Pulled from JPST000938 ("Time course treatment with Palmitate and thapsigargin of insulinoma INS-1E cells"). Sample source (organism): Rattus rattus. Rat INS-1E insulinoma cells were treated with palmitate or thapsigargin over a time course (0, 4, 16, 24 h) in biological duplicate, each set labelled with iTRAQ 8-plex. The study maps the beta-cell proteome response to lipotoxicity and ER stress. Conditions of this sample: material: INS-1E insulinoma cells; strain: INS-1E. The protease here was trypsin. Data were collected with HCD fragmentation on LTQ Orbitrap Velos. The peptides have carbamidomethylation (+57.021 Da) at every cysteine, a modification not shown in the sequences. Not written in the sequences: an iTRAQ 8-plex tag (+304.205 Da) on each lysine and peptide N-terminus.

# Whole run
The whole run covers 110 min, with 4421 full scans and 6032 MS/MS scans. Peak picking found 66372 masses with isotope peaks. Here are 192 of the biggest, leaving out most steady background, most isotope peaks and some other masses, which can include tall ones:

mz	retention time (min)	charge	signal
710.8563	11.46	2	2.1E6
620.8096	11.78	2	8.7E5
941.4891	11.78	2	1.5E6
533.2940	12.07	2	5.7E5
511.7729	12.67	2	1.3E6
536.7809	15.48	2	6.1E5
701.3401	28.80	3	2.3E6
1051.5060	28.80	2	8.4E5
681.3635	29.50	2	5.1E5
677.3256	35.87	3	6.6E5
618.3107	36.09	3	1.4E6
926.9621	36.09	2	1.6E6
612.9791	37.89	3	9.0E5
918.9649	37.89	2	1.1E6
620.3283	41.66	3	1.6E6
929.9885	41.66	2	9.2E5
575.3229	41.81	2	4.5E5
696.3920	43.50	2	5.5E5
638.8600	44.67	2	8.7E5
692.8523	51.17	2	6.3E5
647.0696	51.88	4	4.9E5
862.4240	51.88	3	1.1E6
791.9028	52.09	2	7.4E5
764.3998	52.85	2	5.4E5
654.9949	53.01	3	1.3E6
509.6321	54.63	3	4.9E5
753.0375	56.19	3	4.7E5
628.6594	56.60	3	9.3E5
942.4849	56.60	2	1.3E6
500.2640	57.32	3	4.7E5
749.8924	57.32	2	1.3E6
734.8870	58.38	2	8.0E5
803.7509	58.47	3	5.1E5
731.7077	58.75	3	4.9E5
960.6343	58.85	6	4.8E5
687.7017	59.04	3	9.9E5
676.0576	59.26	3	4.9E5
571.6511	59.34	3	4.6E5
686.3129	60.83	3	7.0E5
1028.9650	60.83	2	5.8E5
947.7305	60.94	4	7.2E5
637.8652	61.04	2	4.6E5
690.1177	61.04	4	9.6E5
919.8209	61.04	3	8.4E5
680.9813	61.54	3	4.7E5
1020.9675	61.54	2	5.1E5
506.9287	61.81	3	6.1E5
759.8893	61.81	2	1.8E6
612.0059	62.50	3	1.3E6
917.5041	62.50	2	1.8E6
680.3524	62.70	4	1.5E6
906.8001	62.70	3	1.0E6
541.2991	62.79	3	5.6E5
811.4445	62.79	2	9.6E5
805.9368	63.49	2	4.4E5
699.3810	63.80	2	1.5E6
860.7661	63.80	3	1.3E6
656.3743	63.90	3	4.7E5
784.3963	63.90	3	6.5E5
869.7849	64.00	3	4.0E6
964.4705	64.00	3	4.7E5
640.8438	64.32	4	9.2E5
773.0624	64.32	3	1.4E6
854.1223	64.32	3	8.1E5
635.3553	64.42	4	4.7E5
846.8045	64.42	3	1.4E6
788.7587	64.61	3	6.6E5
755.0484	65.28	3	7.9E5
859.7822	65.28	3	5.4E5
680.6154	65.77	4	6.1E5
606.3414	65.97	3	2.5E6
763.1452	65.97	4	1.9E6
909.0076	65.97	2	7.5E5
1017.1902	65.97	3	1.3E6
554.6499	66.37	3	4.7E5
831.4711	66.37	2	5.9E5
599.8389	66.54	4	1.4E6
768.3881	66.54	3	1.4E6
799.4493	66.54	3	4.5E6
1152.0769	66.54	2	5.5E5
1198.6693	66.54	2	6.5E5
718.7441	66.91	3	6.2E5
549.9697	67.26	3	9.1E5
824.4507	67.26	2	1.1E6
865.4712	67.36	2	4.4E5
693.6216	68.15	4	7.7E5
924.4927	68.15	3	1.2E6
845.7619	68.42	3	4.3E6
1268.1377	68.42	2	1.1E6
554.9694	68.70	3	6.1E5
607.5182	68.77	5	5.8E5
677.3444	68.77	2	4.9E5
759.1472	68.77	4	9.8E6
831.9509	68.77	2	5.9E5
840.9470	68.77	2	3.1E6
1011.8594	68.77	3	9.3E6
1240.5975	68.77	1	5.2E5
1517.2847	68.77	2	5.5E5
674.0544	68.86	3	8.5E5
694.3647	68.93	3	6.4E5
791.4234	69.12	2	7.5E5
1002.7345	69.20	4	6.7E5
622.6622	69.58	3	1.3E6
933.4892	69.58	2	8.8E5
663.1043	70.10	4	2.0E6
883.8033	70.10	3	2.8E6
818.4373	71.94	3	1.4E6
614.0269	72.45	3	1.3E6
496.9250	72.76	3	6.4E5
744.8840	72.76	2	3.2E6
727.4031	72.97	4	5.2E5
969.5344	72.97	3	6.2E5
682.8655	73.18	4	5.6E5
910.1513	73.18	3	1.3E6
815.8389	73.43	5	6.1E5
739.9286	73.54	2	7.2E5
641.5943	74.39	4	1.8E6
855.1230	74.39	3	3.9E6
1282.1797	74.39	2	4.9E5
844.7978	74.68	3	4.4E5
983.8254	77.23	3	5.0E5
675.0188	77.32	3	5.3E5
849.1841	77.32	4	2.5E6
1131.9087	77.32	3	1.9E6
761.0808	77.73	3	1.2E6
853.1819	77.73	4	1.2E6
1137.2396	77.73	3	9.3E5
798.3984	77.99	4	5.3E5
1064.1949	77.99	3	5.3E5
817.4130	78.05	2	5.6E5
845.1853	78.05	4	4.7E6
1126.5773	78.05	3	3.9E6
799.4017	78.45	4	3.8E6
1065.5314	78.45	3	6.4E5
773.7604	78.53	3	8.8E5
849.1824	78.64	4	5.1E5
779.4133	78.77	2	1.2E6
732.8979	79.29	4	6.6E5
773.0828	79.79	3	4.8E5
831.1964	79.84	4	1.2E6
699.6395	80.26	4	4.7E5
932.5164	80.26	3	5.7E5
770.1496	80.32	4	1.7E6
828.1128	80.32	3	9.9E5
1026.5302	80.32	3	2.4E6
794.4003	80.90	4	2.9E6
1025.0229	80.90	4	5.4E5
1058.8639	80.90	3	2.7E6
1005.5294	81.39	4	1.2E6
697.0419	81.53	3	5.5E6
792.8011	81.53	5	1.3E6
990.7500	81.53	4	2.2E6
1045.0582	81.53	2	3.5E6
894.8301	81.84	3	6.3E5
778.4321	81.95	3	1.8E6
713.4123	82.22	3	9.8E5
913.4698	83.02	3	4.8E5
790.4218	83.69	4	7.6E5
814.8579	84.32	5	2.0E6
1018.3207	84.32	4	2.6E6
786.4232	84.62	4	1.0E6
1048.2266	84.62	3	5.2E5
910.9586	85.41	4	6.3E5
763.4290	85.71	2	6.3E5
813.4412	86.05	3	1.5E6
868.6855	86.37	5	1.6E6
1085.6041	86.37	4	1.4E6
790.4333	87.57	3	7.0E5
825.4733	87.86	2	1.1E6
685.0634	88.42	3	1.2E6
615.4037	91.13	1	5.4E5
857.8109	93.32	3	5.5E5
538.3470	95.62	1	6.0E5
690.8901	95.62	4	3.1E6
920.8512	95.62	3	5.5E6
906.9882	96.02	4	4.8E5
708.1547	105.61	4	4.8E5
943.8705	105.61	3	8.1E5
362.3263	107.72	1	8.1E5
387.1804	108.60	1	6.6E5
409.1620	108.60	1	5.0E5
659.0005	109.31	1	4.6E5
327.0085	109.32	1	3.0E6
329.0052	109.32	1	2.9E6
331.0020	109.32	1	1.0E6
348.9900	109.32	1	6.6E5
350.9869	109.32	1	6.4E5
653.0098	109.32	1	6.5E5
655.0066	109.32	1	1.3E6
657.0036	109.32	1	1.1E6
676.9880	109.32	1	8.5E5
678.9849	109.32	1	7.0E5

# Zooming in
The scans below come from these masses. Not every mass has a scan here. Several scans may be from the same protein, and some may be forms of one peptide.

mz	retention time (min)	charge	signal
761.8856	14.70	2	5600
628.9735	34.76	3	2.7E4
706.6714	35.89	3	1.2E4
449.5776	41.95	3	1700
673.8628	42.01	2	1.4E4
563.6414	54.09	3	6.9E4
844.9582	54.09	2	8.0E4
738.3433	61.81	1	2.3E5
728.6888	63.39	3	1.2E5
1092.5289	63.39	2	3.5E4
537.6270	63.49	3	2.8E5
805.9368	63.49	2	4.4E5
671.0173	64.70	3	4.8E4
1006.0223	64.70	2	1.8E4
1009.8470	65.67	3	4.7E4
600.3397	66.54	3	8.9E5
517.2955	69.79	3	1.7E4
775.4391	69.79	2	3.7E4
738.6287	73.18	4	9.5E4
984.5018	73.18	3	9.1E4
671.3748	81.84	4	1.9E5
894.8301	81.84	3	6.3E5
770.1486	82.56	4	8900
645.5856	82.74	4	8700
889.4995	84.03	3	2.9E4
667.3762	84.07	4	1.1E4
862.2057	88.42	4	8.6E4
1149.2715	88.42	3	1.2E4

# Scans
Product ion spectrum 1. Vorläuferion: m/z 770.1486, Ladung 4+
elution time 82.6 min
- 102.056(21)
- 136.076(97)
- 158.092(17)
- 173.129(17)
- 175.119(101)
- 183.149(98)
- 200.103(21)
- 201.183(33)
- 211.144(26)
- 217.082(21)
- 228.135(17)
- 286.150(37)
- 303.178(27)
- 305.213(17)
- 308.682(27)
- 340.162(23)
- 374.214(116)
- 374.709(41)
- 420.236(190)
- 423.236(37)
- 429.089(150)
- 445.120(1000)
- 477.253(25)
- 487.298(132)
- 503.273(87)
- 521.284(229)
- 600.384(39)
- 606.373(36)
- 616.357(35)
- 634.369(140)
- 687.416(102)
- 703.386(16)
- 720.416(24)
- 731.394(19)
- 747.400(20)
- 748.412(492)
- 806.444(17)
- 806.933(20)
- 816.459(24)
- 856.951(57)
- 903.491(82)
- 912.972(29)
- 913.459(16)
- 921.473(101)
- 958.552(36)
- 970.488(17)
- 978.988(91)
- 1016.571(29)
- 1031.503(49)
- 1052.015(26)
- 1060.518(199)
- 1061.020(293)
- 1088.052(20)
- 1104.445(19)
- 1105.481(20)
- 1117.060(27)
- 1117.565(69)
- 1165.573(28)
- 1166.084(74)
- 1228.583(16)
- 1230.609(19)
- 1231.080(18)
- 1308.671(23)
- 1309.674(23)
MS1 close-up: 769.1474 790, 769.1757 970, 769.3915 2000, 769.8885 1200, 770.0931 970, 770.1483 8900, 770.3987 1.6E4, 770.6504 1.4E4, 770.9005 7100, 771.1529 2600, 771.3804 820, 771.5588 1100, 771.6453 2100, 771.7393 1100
Marked peaks:
mz,ion
102.056,imm E
136.076,imm Y
158.092,y1-NH3
175.119,y1
183.149,int PL-CO
200.103,int AQ
211.144,int PL
217.082,int SE
228.135,int IN
286.150,y2-NH3
303.178,y2
305.213,tag ion
374.214,y3
420.236,b1
487.298,y4
503.273,b2-H2O
521.284,b2
600.384,y5
606.373,a3
616.357,b3-H2O
634.369,b3
687.416,y6
720.416,a4
731.394,b4-NH3
748.412,b4
816.459,y7
856.951,y14++
903.491,y8
912.972,y15-NH3++
913.459,y15-NH3++ M+1
921.473,y15++
958.552,b6
978.988,y16++
1016.571,y9
1031.503,b14++
1052.015,y17-NH3++
1060.518,y17++
1061.020,y17++ M+1
1088.052,b15++
1117.060,y18++
1117.565,y18++ M+1
1165.573,y19++
1166.084,y19++ M+1
1230.609,b18-H2O++
1231.080,b18-NH3++
1308.671,y11
1309.674,y11 M+1
Peptide call: DTINPLYDETFRYEISESLLAQR (very high, 99%)
Protein: Synaptotagmin-like protein 4 (Sytl4, Q8VHQ7, Rattus norvegicus)

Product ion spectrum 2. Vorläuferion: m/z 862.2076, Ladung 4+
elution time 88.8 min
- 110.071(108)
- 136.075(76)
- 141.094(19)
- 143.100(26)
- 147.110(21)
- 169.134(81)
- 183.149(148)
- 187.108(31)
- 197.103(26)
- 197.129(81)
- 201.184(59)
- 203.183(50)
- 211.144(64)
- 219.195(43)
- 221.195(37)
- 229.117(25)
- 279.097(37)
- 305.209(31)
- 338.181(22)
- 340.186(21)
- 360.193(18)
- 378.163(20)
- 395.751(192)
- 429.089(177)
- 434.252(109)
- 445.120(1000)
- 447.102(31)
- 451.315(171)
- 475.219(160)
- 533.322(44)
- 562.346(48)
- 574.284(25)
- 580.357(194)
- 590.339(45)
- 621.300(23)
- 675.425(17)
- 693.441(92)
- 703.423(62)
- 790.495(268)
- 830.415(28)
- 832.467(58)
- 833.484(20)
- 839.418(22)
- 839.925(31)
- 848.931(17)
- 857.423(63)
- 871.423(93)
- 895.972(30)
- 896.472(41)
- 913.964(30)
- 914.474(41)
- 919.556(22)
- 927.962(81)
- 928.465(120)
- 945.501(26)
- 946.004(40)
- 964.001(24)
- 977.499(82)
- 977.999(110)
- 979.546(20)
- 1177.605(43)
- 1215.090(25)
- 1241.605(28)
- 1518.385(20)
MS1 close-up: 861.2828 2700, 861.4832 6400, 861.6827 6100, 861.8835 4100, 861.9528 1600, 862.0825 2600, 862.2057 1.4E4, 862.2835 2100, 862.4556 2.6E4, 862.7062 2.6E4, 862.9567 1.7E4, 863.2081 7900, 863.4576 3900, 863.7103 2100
Marked peaks:
mz,ion
110.071,imm H
136.075,imm Y
305.209,tag ion
338.181,int SHL
340.186,int EPL
360.193,int PVY
378.163,int VYD
395.751,y4++
434.252,b1
451.315,y1
475.219,int PVYD
533.322,b2
562.346,a3
574.284,int PVYDV
580.357,y2
590.339,b3
675.425,y3-H2O
693.441,y3
703.423,b4
790.495,y4
832.467,b5
833.484,b5 M+1
871.423,b12++
927.962,b13++
928.465,b13++ M+1
977.499,b14++
977.999,b14++ M+1
979.546,b6
1177.605,b8-CH4SO
1241.605,b8
Peptide call: EVGIEFM(ox)DLYSHLVPVYDVEPLEK (very high, 99%)
Protein: Pre-mRNA-processing-splicing factor 8 (Prpf8, G3V6H2, Rattus norvegicus)

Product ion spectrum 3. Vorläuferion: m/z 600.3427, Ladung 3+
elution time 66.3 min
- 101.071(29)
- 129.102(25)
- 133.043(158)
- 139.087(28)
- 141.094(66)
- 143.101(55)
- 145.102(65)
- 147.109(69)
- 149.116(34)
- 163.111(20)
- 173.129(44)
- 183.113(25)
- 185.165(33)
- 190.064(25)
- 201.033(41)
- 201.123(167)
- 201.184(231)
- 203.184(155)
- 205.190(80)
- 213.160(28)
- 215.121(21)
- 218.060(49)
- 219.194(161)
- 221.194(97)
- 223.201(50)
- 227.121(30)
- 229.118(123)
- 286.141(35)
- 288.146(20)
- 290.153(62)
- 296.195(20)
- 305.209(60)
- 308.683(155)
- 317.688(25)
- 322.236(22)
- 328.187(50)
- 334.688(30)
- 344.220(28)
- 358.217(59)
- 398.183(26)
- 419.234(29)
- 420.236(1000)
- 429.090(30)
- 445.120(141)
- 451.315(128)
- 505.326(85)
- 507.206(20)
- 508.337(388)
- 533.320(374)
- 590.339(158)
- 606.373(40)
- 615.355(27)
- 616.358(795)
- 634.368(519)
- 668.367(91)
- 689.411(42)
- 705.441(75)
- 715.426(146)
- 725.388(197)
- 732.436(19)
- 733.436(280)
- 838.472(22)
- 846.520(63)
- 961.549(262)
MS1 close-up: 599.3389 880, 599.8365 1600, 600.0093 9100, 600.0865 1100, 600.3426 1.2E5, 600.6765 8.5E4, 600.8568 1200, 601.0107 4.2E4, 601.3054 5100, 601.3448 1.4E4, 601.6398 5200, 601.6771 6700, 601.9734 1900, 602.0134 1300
Marked peaks:
mz,ion
133.043,imm C(cam)
173.129,int TV-CO
183.113,int TV-H2O
185.165,int VL-CO
190.064,int GC-CO
201.123,int TV
213.160,int VL
218.060,int GC
229.118,int LD
286.141,int DLG
305.209,tag ion
328.187,int VLD
334.688,y3++
420.236,b1
451.315,y1
505.326,a2
508.337,y2
533.320,b2
606.373,a3
616.358,b3-H2O
634.368,b3
668.367,y3
705.441,a4
715.426,b4-H2O
725.388,y4
733.436,b4
838.472,y5
846.520,b5
961.549,b6
Peptide call: DITVLDLGCGK (very high, 99%)
Protein: mRNA cap guanine-N(7) methyltransferase (Rnmt, Q5U2U7, Rattus norvegicus)

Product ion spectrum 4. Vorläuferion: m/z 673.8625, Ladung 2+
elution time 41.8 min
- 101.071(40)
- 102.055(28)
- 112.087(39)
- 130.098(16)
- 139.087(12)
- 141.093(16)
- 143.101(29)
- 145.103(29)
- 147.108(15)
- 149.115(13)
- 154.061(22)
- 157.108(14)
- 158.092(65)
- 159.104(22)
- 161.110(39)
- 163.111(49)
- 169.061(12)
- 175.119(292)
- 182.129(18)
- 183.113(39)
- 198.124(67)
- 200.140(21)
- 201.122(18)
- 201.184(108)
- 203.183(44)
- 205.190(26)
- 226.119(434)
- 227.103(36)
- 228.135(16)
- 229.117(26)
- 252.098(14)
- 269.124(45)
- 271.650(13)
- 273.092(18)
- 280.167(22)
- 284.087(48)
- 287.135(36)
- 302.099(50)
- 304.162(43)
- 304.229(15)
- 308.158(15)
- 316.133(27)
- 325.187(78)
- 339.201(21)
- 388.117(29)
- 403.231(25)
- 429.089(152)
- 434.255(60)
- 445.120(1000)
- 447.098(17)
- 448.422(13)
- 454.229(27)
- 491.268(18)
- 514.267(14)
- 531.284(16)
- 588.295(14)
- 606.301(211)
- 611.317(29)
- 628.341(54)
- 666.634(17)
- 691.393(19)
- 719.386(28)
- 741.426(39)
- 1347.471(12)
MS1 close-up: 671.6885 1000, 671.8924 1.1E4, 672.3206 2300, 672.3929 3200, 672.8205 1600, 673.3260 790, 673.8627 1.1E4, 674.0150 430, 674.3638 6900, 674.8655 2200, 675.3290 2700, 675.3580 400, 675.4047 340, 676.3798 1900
Marked peaks:
mz,ion
101.071,imm Q
102.055,imm E
112.087,imm R-NH3
157.108,y1-H2O
158.092,y1-NH3
175.119,y1
287.135,y2-NH3
304.162,y2
325.187,int PQV
339.201,int LPQ
403.231,y3
434.255,b1
454.229,int DLPQ
514.267,y4-NH3
531.284,y4
588.295,b3-H2O
606.301,b3
611.317,y5-NH3
628.341,y5
691.393,a4
719.386,b4
741.426,y6
Peptide call: EGDLPQVER (very high, 99%)
Protein: Conserved oligomeric Golgi complex subunit 4 (Cog4, A6IZ72, Rattus norvegicus)

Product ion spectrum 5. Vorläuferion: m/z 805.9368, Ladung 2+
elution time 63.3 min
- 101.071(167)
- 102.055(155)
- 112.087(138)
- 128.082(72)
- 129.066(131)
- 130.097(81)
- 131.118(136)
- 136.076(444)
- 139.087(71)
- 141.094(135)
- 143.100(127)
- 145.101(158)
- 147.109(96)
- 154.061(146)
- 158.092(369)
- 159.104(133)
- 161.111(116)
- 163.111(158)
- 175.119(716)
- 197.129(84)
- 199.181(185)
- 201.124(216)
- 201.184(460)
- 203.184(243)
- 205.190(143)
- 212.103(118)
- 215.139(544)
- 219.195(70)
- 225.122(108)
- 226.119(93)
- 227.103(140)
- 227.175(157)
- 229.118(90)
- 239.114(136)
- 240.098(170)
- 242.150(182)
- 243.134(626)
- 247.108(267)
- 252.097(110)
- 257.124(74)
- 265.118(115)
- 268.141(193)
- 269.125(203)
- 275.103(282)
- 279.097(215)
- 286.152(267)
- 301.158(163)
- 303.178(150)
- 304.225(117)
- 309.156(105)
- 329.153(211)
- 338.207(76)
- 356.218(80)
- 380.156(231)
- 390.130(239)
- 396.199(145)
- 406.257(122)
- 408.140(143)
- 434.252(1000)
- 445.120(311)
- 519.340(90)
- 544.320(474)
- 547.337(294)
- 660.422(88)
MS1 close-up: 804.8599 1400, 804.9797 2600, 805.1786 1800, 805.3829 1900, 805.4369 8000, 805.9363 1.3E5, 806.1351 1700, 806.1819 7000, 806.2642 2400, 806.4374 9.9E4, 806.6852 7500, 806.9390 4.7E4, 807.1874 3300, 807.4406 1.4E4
Marked peaks:
mz,ion
101.071,imm Q
102.055,imm E
112.087,imm R-NH3
136.076,imm Y
158.092,y1-NH3
175.119,y1
286.152,y2-NH3
303.178,y2
338.207,int LLE-H2O
356.218,int LLE
390.130,int EYD-H2O
406.257,a1
408.140,int EYD
434.252,b1
519.340,a2
544.320,y4
547.337,b2
660.422,b3
Peptide call: ELLEYDLQQR (very high, 99%)
Protein: E3 ubiquitin-protein ligase UBR4 (Ubr4, Q2TL32, Rattus norvegicus)

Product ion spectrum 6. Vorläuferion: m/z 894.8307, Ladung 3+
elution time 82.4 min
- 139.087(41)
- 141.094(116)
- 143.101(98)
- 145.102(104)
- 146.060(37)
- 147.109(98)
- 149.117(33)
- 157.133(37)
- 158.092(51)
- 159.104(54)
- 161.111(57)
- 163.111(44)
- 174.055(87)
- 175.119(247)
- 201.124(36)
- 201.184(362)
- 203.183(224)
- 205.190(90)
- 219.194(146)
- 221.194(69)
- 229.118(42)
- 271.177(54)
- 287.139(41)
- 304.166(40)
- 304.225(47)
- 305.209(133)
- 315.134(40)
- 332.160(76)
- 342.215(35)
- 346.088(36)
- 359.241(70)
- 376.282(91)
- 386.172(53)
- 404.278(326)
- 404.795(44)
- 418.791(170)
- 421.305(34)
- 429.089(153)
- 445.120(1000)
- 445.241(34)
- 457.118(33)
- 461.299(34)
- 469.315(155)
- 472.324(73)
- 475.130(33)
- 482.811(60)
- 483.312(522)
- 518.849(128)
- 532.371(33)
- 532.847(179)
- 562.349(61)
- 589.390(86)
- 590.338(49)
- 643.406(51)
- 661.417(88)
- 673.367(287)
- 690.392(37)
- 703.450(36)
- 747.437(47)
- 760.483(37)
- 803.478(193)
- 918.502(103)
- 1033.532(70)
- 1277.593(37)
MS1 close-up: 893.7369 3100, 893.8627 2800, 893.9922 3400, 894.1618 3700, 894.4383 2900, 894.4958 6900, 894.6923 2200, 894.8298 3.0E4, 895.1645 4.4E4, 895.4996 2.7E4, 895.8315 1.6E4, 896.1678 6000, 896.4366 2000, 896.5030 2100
Marked peaks:
mz,ion
158.092,y1-NH3
175.119,y1
271.177,y2-NH3
305.209,tag ion
342.215,y3-NH3
346.088,int DDD
359.241,y3
376.282,a1
404.278,b1
418.791,b2++
445.241,int LW(diox)I
472.324,y4
475.130,int DEDD
483.312,b3++
532.847,b4++
589.390,b5++
643.406,int KEV-H2O
661.417,int KEV
673.367,y5-NH3
690.392,y5
703.450,b7++
803.478,y6
918.502,y7
1033.532,y8
1277.593,y10
Peptide call: VKEVLLDEDDDLW(diox)IALR (high, 90%)
Protein: Syntaxin-binding protein 1 (Stxbp1, P61765, Rattus norvegicus)

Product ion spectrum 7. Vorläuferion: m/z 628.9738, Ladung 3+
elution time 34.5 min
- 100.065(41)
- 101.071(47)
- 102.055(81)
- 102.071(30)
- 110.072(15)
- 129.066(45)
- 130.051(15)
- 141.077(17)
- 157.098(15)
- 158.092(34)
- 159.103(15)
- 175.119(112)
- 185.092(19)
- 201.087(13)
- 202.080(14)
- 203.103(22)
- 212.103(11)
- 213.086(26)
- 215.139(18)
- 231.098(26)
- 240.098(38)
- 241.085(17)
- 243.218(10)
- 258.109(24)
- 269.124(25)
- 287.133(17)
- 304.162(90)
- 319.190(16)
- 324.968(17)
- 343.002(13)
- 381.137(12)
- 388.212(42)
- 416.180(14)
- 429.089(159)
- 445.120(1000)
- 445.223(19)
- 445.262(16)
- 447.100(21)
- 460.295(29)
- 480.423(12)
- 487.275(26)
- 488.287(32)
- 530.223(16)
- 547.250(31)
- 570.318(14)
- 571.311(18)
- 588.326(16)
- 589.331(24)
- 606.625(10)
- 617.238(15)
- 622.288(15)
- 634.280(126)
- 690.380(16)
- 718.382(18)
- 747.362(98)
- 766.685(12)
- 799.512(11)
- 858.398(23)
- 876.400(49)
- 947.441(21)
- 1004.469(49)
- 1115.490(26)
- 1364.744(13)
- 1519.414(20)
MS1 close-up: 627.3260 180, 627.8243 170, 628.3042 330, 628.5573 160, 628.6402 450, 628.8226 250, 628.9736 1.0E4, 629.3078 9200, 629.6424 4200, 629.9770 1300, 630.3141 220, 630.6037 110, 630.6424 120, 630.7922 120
Marked peaks: -
Peptide call: unassigned

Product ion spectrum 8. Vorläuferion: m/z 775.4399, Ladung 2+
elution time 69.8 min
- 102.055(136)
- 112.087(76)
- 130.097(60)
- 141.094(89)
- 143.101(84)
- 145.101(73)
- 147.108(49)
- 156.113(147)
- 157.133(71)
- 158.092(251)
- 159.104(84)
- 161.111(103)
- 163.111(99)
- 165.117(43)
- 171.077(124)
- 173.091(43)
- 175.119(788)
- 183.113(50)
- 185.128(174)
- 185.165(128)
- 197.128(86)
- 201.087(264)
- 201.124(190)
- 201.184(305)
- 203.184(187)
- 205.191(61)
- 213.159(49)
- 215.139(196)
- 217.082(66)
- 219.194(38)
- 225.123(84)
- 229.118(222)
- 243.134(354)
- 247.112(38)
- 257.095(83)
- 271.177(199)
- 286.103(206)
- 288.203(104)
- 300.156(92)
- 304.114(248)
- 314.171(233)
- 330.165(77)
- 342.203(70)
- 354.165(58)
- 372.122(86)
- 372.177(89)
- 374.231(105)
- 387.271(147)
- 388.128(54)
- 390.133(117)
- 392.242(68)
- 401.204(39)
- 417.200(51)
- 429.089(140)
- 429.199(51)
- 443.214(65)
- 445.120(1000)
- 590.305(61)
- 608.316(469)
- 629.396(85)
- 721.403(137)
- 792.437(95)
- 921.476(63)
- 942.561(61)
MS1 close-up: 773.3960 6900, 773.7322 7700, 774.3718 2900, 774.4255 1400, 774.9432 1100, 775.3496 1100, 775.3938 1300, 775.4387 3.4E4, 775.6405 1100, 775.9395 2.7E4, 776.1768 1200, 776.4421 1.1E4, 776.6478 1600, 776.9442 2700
Marked peaks:
mz,ion
102.055,imm E
112.087,imm R-NH3
158.092,y1-NH3
175.119,y1
271.177,y2-NH3
288.203,y2
300.156,int DLA
314.171,int LAE
330.165,int TDL
342.203,int LEV
354.165,int ELE-H2O
372.177,int ELE
387.271,y3
392.242,b1
401.204,int TDLA
429.199,int DLAE
443.214,int AELE
590.305,b3-H2O
608.316,b3
629.396,y5
721.403,b4
792.437,b5
921.476,b6
942.561,y8
Peptide call: STDLAELEVLR (very high, 99%)
Protein: Protein timeless homolog (Timeless, Q9Z2Y1, Rattus norvegicus)

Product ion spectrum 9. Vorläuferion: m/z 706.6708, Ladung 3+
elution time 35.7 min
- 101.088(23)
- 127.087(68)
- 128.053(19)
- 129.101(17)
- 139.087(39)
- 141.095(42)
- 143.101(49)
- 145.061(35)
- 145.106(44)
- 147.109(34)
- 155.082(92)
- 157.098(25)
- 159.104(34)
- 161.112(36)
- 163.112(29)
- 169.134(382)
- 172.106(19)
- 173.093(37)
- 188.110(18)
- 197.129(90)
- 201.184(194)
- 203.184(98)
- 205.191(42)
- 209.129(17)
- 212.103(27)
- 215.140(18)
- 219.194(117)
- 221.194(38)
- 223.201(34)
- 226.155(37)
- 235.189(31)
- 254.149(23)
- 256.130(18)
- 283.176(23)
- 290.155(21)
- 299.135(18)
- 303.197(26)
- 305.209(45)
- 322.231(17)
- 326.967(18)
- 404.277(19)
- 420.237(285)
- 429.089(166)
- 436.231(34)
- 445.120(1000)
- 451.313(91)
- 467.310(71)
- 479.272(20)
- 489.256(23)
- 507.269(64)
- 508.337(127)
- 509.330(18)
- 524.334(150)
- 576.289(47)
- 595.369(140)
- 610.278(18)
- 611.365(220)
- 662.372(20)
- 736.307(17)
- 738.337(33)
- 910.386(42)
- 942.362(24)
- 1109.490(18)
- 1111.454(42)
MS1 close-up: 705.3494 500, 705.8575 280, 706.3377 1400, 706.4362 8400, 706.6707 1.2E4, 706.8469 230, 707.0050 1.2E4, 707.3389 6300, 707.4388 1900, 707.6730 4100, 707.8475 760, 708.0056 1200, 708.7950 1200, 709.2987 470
Marked peaks: -
Peptide call: unknown

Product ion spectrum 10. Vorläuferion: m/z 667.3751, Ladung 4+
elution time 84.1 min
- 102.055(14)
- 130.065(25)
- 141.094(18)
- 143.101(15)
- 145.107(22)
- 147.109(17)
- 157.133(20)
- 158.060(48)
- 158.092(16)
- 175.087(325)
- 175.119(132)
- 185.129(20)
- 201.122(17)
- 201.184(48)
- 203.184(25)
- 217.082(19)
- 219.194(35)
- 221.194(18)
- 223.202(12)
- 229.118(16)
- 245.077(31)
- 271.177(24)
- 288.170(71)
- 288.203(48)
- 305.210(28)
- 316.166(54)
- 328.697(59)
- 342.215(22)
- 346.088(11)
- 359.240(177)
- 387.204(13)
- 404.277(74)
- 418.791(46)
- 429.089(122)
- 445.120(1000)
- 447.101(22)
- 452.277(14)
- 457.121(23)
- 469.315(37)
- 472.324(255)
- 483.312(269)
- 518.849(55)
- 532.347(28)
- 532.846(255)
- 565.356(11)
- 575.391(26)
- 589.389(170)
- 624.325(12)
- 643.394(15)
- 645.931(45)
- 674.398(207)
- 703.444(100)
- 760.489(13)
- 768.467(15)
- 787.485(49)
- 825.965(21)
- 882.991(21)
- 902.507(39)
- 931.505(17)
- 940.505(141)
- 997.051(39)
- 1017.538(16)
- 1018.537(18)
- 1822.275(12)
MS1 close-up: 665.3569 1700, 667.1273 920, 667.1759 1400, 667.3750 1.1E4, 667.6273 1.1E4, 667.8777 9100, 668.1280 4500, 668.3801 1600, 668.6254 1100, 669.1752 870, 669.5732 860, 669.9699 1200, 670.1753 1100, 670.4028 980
Compared with scan 6, this peptide measures about 16.00 Da lighter. The peaks in common include scan 6's b2++, b3++, b4++, b5++, b7++, y1, y3 and y4. Shifted by that mass: that scan's y5 to 674.398, y6 to 787.485, y7 to 902.507, y8 to 1017.538.
Marked peaks:
mz,ion
102.055,imm E
157.133,int IA-CO
158.092,y1-NH3
175.119,y1
185.129,int IA
201.122,int EV-CO
217.082,int DE-CO
229.118,int EV
245.077,int DE
271.177,y2-NH3
288.170,int LW(ox)-CO
288.203,y2
305.210,tag ion
316.166,int LW(ox)
342.215,y3-NH3
346.088,int DDD
359.240,y3
387.204,int W(ox)IA
404.277,b1
418.791,b2++
472.324,y4
483.312,b3++
532.846,b4++
589.389,b5++
645.931,b6++
674.398,y5
703.444,b7++
787.485,y6
882.991,b10++
902.507,y7
931.505,b11-H2O++
940.505,b11++
997.051,b12++
1017.538,y8
1018.537,y8 M+1
Peptide call: VKEVLLDEDDDLW(ox)IALR (high, 90%)
Protein: Syntaxin-binding protein 1 (Stxbp1, P61765, Rattus norvegicus)

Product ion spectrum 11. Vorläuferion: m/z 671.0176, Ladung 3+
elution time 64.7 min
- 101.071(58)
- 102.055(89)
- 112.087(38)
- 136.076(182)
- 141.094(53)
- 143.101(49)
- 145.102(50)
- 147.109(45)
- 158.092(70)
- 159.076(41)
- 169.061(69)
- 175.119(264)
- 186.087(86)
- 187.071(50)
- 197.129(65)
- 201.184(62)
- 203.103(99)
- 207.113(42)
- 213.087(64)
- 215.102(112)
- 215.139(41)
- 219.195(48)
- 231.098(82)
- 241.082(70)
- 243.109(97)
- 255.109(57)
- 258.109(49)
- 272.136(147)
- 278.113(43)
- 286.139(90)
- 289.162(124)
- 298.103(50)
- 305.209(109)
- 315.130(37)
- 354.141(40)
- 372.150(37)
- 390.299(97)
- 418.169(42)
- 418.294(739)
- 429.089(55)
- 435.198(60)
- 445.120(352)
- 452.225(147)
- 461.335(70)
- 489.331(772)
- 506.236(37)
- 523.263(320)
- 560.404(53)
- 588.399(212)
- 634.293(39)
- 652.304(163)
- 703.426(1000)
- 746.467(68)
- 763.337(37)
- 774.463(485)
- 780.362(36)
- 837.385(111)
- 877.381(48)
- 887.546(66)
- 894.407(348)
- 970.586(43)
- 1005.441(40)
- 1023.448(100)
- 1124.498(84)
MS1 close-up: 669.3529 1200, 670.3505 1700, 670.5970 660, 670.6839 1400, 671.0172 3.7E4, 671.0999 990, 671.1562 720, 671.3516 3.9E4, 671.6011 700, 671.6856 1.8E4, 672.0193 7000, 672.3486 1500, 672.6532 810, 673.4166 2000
Marked peaks:
mz,ion
101.071,imm Q
102.055,imm E
112.087,imm R-NH3
136.076,imm Y
158.092,y1-NH3
159.076,int DA-CO
175.119,y1
186.087,int GQ
187.071,int DA
197.129,int LT-H2O
203.103,int TE-CO
213.087,int TE-H2O
215.102,int VD
215.139,int LT
231.098,int TE
243.109,int GGQ
258.109,int QE
272.136,y2-NH3
278.113,int YN
286.139,int AVD
289.162,y2
305.209,tag ion
315.130,int GQE
372.150,int EGGQ
390.299,a1
418.294,b1
435.198,y3-NH3
452.225,y3
461.335,a2
489.331,b2
506.236,y4-NH3
523.263,y4
560.404,a3
588.399,b3
634.293,y5-H2O
652.304,y5
703.426,b4
746.467,a5
763.337,y6-NH3
774.463,b5
780.362,y6
837.385,y7
877.381,y8-NH3
887.546,b6
894.407,y8
970.586,b7-H2O
1005.441,y9-H2O
1023.448,y9
1124.498,y10
Peptide call: LAVDALTEGGQEAYNR (very high, 99%)
Protein: Family with sequence similarity 83, member H (Fam83h, A0A0G2K8J4, Rattus norvegicus)

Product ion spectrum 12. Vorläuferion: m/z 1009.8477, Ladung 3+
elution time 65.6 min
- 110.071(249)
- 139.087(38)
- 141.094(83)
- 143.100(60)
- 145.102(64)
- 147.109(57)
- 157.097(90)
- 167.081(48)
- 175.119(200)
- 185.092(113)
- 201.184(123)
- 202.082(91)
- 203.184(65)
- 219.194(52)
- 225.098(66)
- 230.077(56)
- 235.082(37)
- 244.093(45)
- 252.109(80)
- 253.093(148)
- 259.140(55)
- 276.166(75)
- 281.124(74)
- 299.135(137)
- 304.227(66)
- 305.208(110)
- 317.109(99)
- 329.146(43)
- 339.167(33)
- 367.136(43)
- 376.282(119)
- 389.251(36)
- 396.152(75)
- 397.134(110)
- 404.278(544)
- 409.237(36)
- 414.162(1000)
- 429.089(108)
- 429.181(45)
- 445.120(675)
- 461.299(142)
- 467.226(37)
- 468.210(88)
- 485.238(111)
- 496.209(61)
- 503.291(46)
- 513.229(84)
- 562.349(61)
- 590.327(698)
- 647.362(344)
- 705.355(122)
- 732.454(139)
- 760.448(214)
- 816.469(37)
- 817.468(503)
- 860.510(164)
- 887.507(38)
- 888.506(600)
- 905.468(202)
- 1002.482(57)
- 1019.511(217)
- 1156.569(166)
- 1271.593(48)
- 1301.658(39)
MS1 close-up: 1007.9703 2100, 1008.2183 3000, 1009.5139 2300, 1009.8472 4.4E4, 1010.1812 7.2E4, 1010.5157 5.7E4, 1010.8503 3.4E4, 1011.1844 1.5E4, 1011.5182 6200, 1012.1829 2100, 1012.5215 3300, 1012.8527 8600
Marked peaks:
mz,ion
110.071,imm H
157.097,int GV
167.081,int PS-H2O
175.119,y1
185.092,int PS
202.082,int SN
225.098,int DH-CO
230.077,int ND
244.093,int GEG
252.109,int HN
253.093,int DH
259.140,y2-NH3
276.166,y2
281.124,int PSN-H2O
299.135,int PSN
305.208,tag ion
317.109,int SND
329.146,int NDV
367.136,int DHN
376.282,a1
389.251,y3
404.278,b1
414.162,int PSND
461.299,b2
503.291,y4
513.229,int PSNDV
562.349,a3
647.362,b4
705.355,y6
732.454,a5
760.448,b5
817.468,b6
860.510,a7
888.506,b7
905.468,y8
1002.482,y9-NH3
1019.511,y9
1156.569,y10
1271.593,y11
1301.658,b11
Peptide call: VGEGLGAPSNDVISGVDHNSLDSNLTR (very high, 99%)
Protein: Proline rich 12 (Prr12, A0A0G2K5M6, Rattus norvegicus)

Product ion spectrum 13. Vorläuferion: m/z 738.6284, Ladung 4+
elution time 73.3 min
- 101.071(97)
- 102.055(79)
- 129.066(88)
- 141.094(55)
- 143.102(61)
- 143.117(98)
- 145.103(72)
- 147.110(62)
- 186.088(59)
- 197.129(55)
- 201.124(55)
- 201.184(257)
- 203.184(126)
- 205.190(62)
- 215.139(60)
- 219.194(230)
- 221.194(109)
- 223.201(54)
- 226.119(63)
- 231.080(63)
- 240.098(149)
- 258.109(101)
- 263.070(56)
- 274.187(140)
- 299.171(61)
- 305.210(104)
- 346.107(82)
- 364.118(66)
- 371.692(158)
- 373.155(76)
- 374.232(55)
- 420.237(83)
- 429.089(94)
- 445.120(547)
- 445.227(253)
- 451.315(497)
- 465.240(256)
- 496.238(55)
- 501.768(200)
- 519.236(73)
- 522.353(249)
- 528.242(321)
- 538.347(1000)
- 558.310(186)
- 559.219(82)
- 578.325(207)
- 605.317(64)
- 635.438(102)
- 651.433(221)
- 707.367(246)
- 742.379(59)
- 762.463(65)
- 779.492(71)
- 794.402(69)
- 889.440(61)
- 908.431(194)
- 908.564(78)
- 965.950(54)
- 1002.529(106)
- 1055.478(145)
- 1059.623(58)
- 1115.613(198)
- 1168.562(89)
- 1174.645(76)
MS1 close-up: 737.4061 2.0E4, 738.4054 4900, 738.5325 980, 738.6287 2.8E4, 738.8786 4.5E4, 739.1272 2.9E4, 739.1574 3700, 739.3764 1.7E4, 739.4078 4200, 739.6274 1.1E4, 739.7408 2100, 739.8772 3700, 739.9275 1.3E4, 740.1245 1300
Marked peaks:
mz,ion
101.071,imm Q
102.055,imm E
299.171,int LQG
305.210,tag ion
346.107,int TDM(ox)-H2O
364.118,int TDM(ox)
451.315,y1
465.240,b1
538.347,y2
578.325,b2
651.433,y3
707.367,b3
762.463,y4-NH3
779.492,y4
794.402,b4
908.431,b5
1055.478,b6
1168.562,b7
Peptide call: CIESNM(ox)LTDM(ox)TLQGIEQISK (very high, 99%)
Protein: DNA-directed RNA polymerase subunit (Polr2a, D4A5A6, Rattus norvegicus)

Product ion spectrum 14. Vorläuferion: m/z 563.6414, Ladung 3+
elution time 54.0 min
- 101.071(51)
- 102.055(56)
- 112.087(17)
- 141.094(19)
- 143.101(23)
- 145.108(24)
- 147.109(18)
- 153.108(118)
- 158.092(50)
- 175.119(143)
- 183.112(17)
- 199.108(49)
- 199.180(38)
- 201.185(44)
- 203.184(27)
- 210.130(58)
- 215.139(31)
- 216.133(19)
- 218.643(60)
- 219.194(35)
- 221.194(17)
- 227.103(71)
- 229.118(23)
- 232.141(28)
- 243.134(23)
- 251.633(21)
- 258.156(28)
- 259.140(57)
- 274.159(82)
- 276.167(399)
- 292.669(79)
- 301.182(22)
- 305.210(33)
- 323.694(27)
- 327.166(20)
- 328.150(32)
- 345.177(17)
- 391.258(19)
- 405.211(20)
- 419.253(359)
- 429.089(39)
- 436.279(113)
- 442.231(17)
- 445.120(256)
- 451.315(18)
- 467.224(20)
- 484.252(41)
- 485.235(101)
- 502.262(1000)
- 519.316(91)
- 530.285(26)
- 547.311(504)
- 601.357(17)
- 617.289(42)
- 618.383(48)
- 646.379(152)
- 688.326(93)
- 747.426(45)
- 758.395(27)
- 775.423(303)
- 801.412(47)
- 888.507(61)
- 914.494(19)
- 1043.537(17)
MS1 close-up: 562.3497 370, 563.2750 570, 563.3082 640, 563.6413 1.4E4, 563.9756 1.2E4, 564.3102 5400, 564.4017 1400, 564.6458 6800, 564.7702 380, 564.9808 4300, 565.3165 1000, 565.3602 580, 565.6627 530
Marked peaks:
mz,ion
101.071,imm Q
102.055,imm E
112.087,imm R-NH3
158.092,y1-NH3
175.119,y1
199.108,int PE-CO
215.139,int EL-CO
227.103,int PE
229.118,int VE
243.134,int EL
251.633,y4++
258.156,y2-H2O
259.140,y2-NH3
276.167,y2
305.210,tag ion
328.150,int PET
391.258,a1
405.211,y3
419.253,b1
484.252,y4-H2O
485.235,y4-NH3
502.262,y4
519.316,a2
530.285,b2-NH3
547.311,b2
617.289,y5
618.383,a3
646.379,b3
688.326,y6
747.426,a4
758.395,b4-NH3
775.423,b4
801.412,y7
888.507,b5
914.494,y8
1043.537,y9
Peptide call: NQVELIADPETR (very high, 99%)
Protein: Polynucleotide kinase 3'-phosphatase (Pnkp, A0A0G2JUH4, Rattus norvegicus)

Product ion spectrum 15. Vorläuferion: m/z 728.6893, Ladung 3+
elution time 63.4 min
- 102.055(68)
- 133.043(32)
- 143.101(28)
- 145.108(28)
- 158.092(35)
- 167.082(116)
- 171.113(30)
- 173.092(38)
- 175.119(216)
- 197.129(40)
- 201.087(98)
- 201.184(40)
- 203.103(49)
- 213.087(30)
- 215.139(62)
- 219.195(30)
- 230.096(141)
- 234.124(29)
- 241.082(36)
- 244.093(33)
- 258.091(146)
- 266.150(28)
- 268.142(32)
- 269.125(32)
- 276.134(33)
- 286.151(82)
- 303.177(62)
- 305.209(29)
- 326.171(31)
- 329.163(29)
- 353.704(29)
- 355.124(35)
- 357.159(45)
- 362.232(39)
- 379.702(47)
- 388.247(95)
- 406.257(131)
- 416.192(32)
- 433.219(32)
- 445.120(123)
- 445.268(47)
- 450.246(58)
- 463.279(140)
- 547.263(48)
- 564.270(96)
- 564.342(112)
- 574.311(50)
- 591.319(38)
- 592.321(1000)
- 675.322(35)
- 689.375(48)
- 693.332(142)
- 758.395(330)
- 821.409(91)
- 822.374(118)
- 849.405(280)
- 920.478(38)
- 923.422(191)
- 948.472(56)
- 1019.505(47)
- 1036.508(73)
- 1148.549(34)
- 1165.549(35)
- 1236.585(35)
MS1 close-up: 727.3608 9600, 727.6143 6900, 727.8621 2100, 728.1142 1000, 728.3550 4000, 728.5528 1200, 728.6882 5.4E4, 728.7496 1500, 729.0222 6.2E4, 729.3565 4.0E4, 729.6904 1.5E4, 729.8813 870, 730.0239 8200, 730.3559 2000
Marked peaks:
mz,ion
102.055,imm E
133.043,imm C(cam)
158.092,y1-NH3
171.113,int VA
173.092,int AE-CO
175.119,y1
197.129,int LT-H2O
201.087,int AE
215.139,int LT
230.096,int PC-CO
244.093,int EN
258.091,int PC
276.134,int FQ
286.151,y2-NH3
303.177,y2
305.209,tag ion
357.159,int PCV
406.257,b1
433.219,y3-NH3
445.268,b2-H2O
450.246,y3
463.279,b2
547.263,y4-NH3
574.311,b3-H2O
592.321,b3
675.322,y5-H2O
689.375,b4
693.332,y5
821.409,a5
822.374,y6
849.405,b5
920.478,a6
923.422,y7
948.472,b6
1019.505,b7
1036.508,y8
1148.549,b8
1165.549,y9
1236.585,y10
Peptide call: TGEPCVAELTEENFQR (very high, 99%)
Protein: ELKS/RAB6-interacting/CAST family member 1 (Erc1, A0A8I6GKZ4, Rattus norvegicus)

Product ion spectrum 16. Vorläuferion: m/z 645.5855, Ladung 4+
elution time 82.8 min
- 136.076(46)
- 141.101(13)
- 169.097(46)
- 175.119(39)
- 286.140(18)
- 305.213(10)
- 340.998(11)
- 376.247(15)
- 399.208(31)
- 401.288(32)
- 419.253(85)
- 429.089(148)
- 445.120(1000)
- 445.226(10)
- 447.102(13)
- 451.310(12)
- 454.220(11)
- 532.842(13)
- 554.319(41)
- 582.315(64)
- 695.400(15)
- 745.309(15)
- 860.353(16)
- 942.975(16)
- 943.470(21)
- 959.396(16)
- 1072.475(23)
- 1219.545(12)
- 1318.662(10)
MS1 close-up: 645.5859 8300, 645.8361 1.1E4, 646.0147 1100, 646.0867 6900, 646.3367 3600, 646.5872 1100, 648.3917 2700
Marked peaks: -
Peptide call: none found

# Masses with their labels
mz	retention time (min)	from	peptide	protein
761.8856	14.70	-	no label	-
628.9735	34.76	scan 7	no label	-
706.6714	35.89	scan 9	no label	-
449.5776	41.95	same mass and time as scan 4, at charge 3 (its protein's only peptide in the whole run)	EGDLPQVER	Cog4 (rests on one peptide)
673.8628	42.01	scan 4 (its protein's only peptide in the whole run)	EGDLPQVER	Cog4 (rests on one peptide)
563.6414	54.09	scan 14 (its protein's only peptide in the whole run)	NQVELIADPETR	Pnkp (rests on one peptide)
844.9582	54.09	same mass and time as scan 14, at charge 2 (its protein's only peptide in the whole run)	NQVELIADPETR	Pnkp (rests on one peptide)
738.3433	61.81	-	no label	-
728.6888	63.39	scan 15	TGEPCVAELTEENFQR	Erc1
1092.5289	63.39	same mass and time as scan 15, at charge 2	TGEPCVAELTEENFQR	Erc1
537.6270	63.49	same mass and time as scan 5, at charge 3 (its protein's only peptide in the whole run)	ELLEYDLQQR	Ubr4 (rests on one peptide)
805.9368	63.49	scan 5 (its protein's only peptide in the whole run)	ELLEYDLQQR	Ubr4 (rests on one peptide)
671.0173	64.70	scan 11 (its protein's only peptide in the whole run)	LAVDALTEGGQEAYNR	Fam83h (rests on one peptide)
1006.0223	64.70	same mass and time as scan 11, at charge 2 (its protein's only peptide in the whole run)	LAVDALTEGGQEAYNR	Fam83h (rests on one peptide)
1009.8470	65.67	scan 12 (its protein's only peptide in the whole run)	VGEGLGAPSNDVISGVDHNSLDSNLTR	Prr12 (rests on one peptide)
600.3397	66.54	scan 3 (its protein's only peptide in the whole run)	DITVLDLGCGK	Rnmt (rests on one peptide)
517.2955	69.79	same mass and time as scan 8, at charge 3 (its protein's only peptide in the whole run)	STDLAELEVLR	Timeless (rests on one peptide)
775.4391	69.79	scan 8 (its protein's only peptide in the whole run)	STDLAELEVLR	Timeless (rests on one peptide)
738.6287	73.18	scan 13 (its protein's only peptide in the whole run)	CIESNM(ox)LTDM(ox)TLQGIEQISK	Polr2a (rests on one peptide)
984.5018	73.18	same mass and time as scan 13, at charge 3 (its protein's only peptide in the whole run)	CIESNM(ox)LTDM(ox)TLQGIEQISK	Polr2a (rests on one peptide)
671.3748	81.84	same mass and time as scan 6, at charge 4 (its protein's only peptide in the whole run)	VKEVLLDEDDDLW(diox)IALR	Stxbp1 (rests on one peptide)
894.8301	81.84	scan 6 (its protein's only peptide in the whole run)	VKEVLLDEDDDLW(diox)IALR	Stxbp1 (rests on one peptide)
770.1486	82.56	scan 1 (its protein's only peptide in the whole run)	DTINPLYDETFRYEISESLLAQR	Sytl4 (rests on one peptide)
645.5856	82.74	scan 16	no label	-
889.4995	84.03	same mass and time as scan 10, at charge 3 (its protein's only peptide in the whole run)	VKEVLLDEDDDLW(ox)IALR	Stxbp1 (rests on one peptide)
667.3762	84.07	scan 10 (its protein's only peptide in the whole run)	VKEVLLDEDDDLW(ox)IALR	Stxbp1 (rests on one peptide)
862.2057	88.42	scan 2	EVGIEFM(ox)DLYSHLVPVYDVEPLEK	Prpf8
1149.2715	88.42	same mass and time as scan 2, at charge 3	EVGIEFM(ox)DLYSHLVPVYDVEPLEK	Prpf8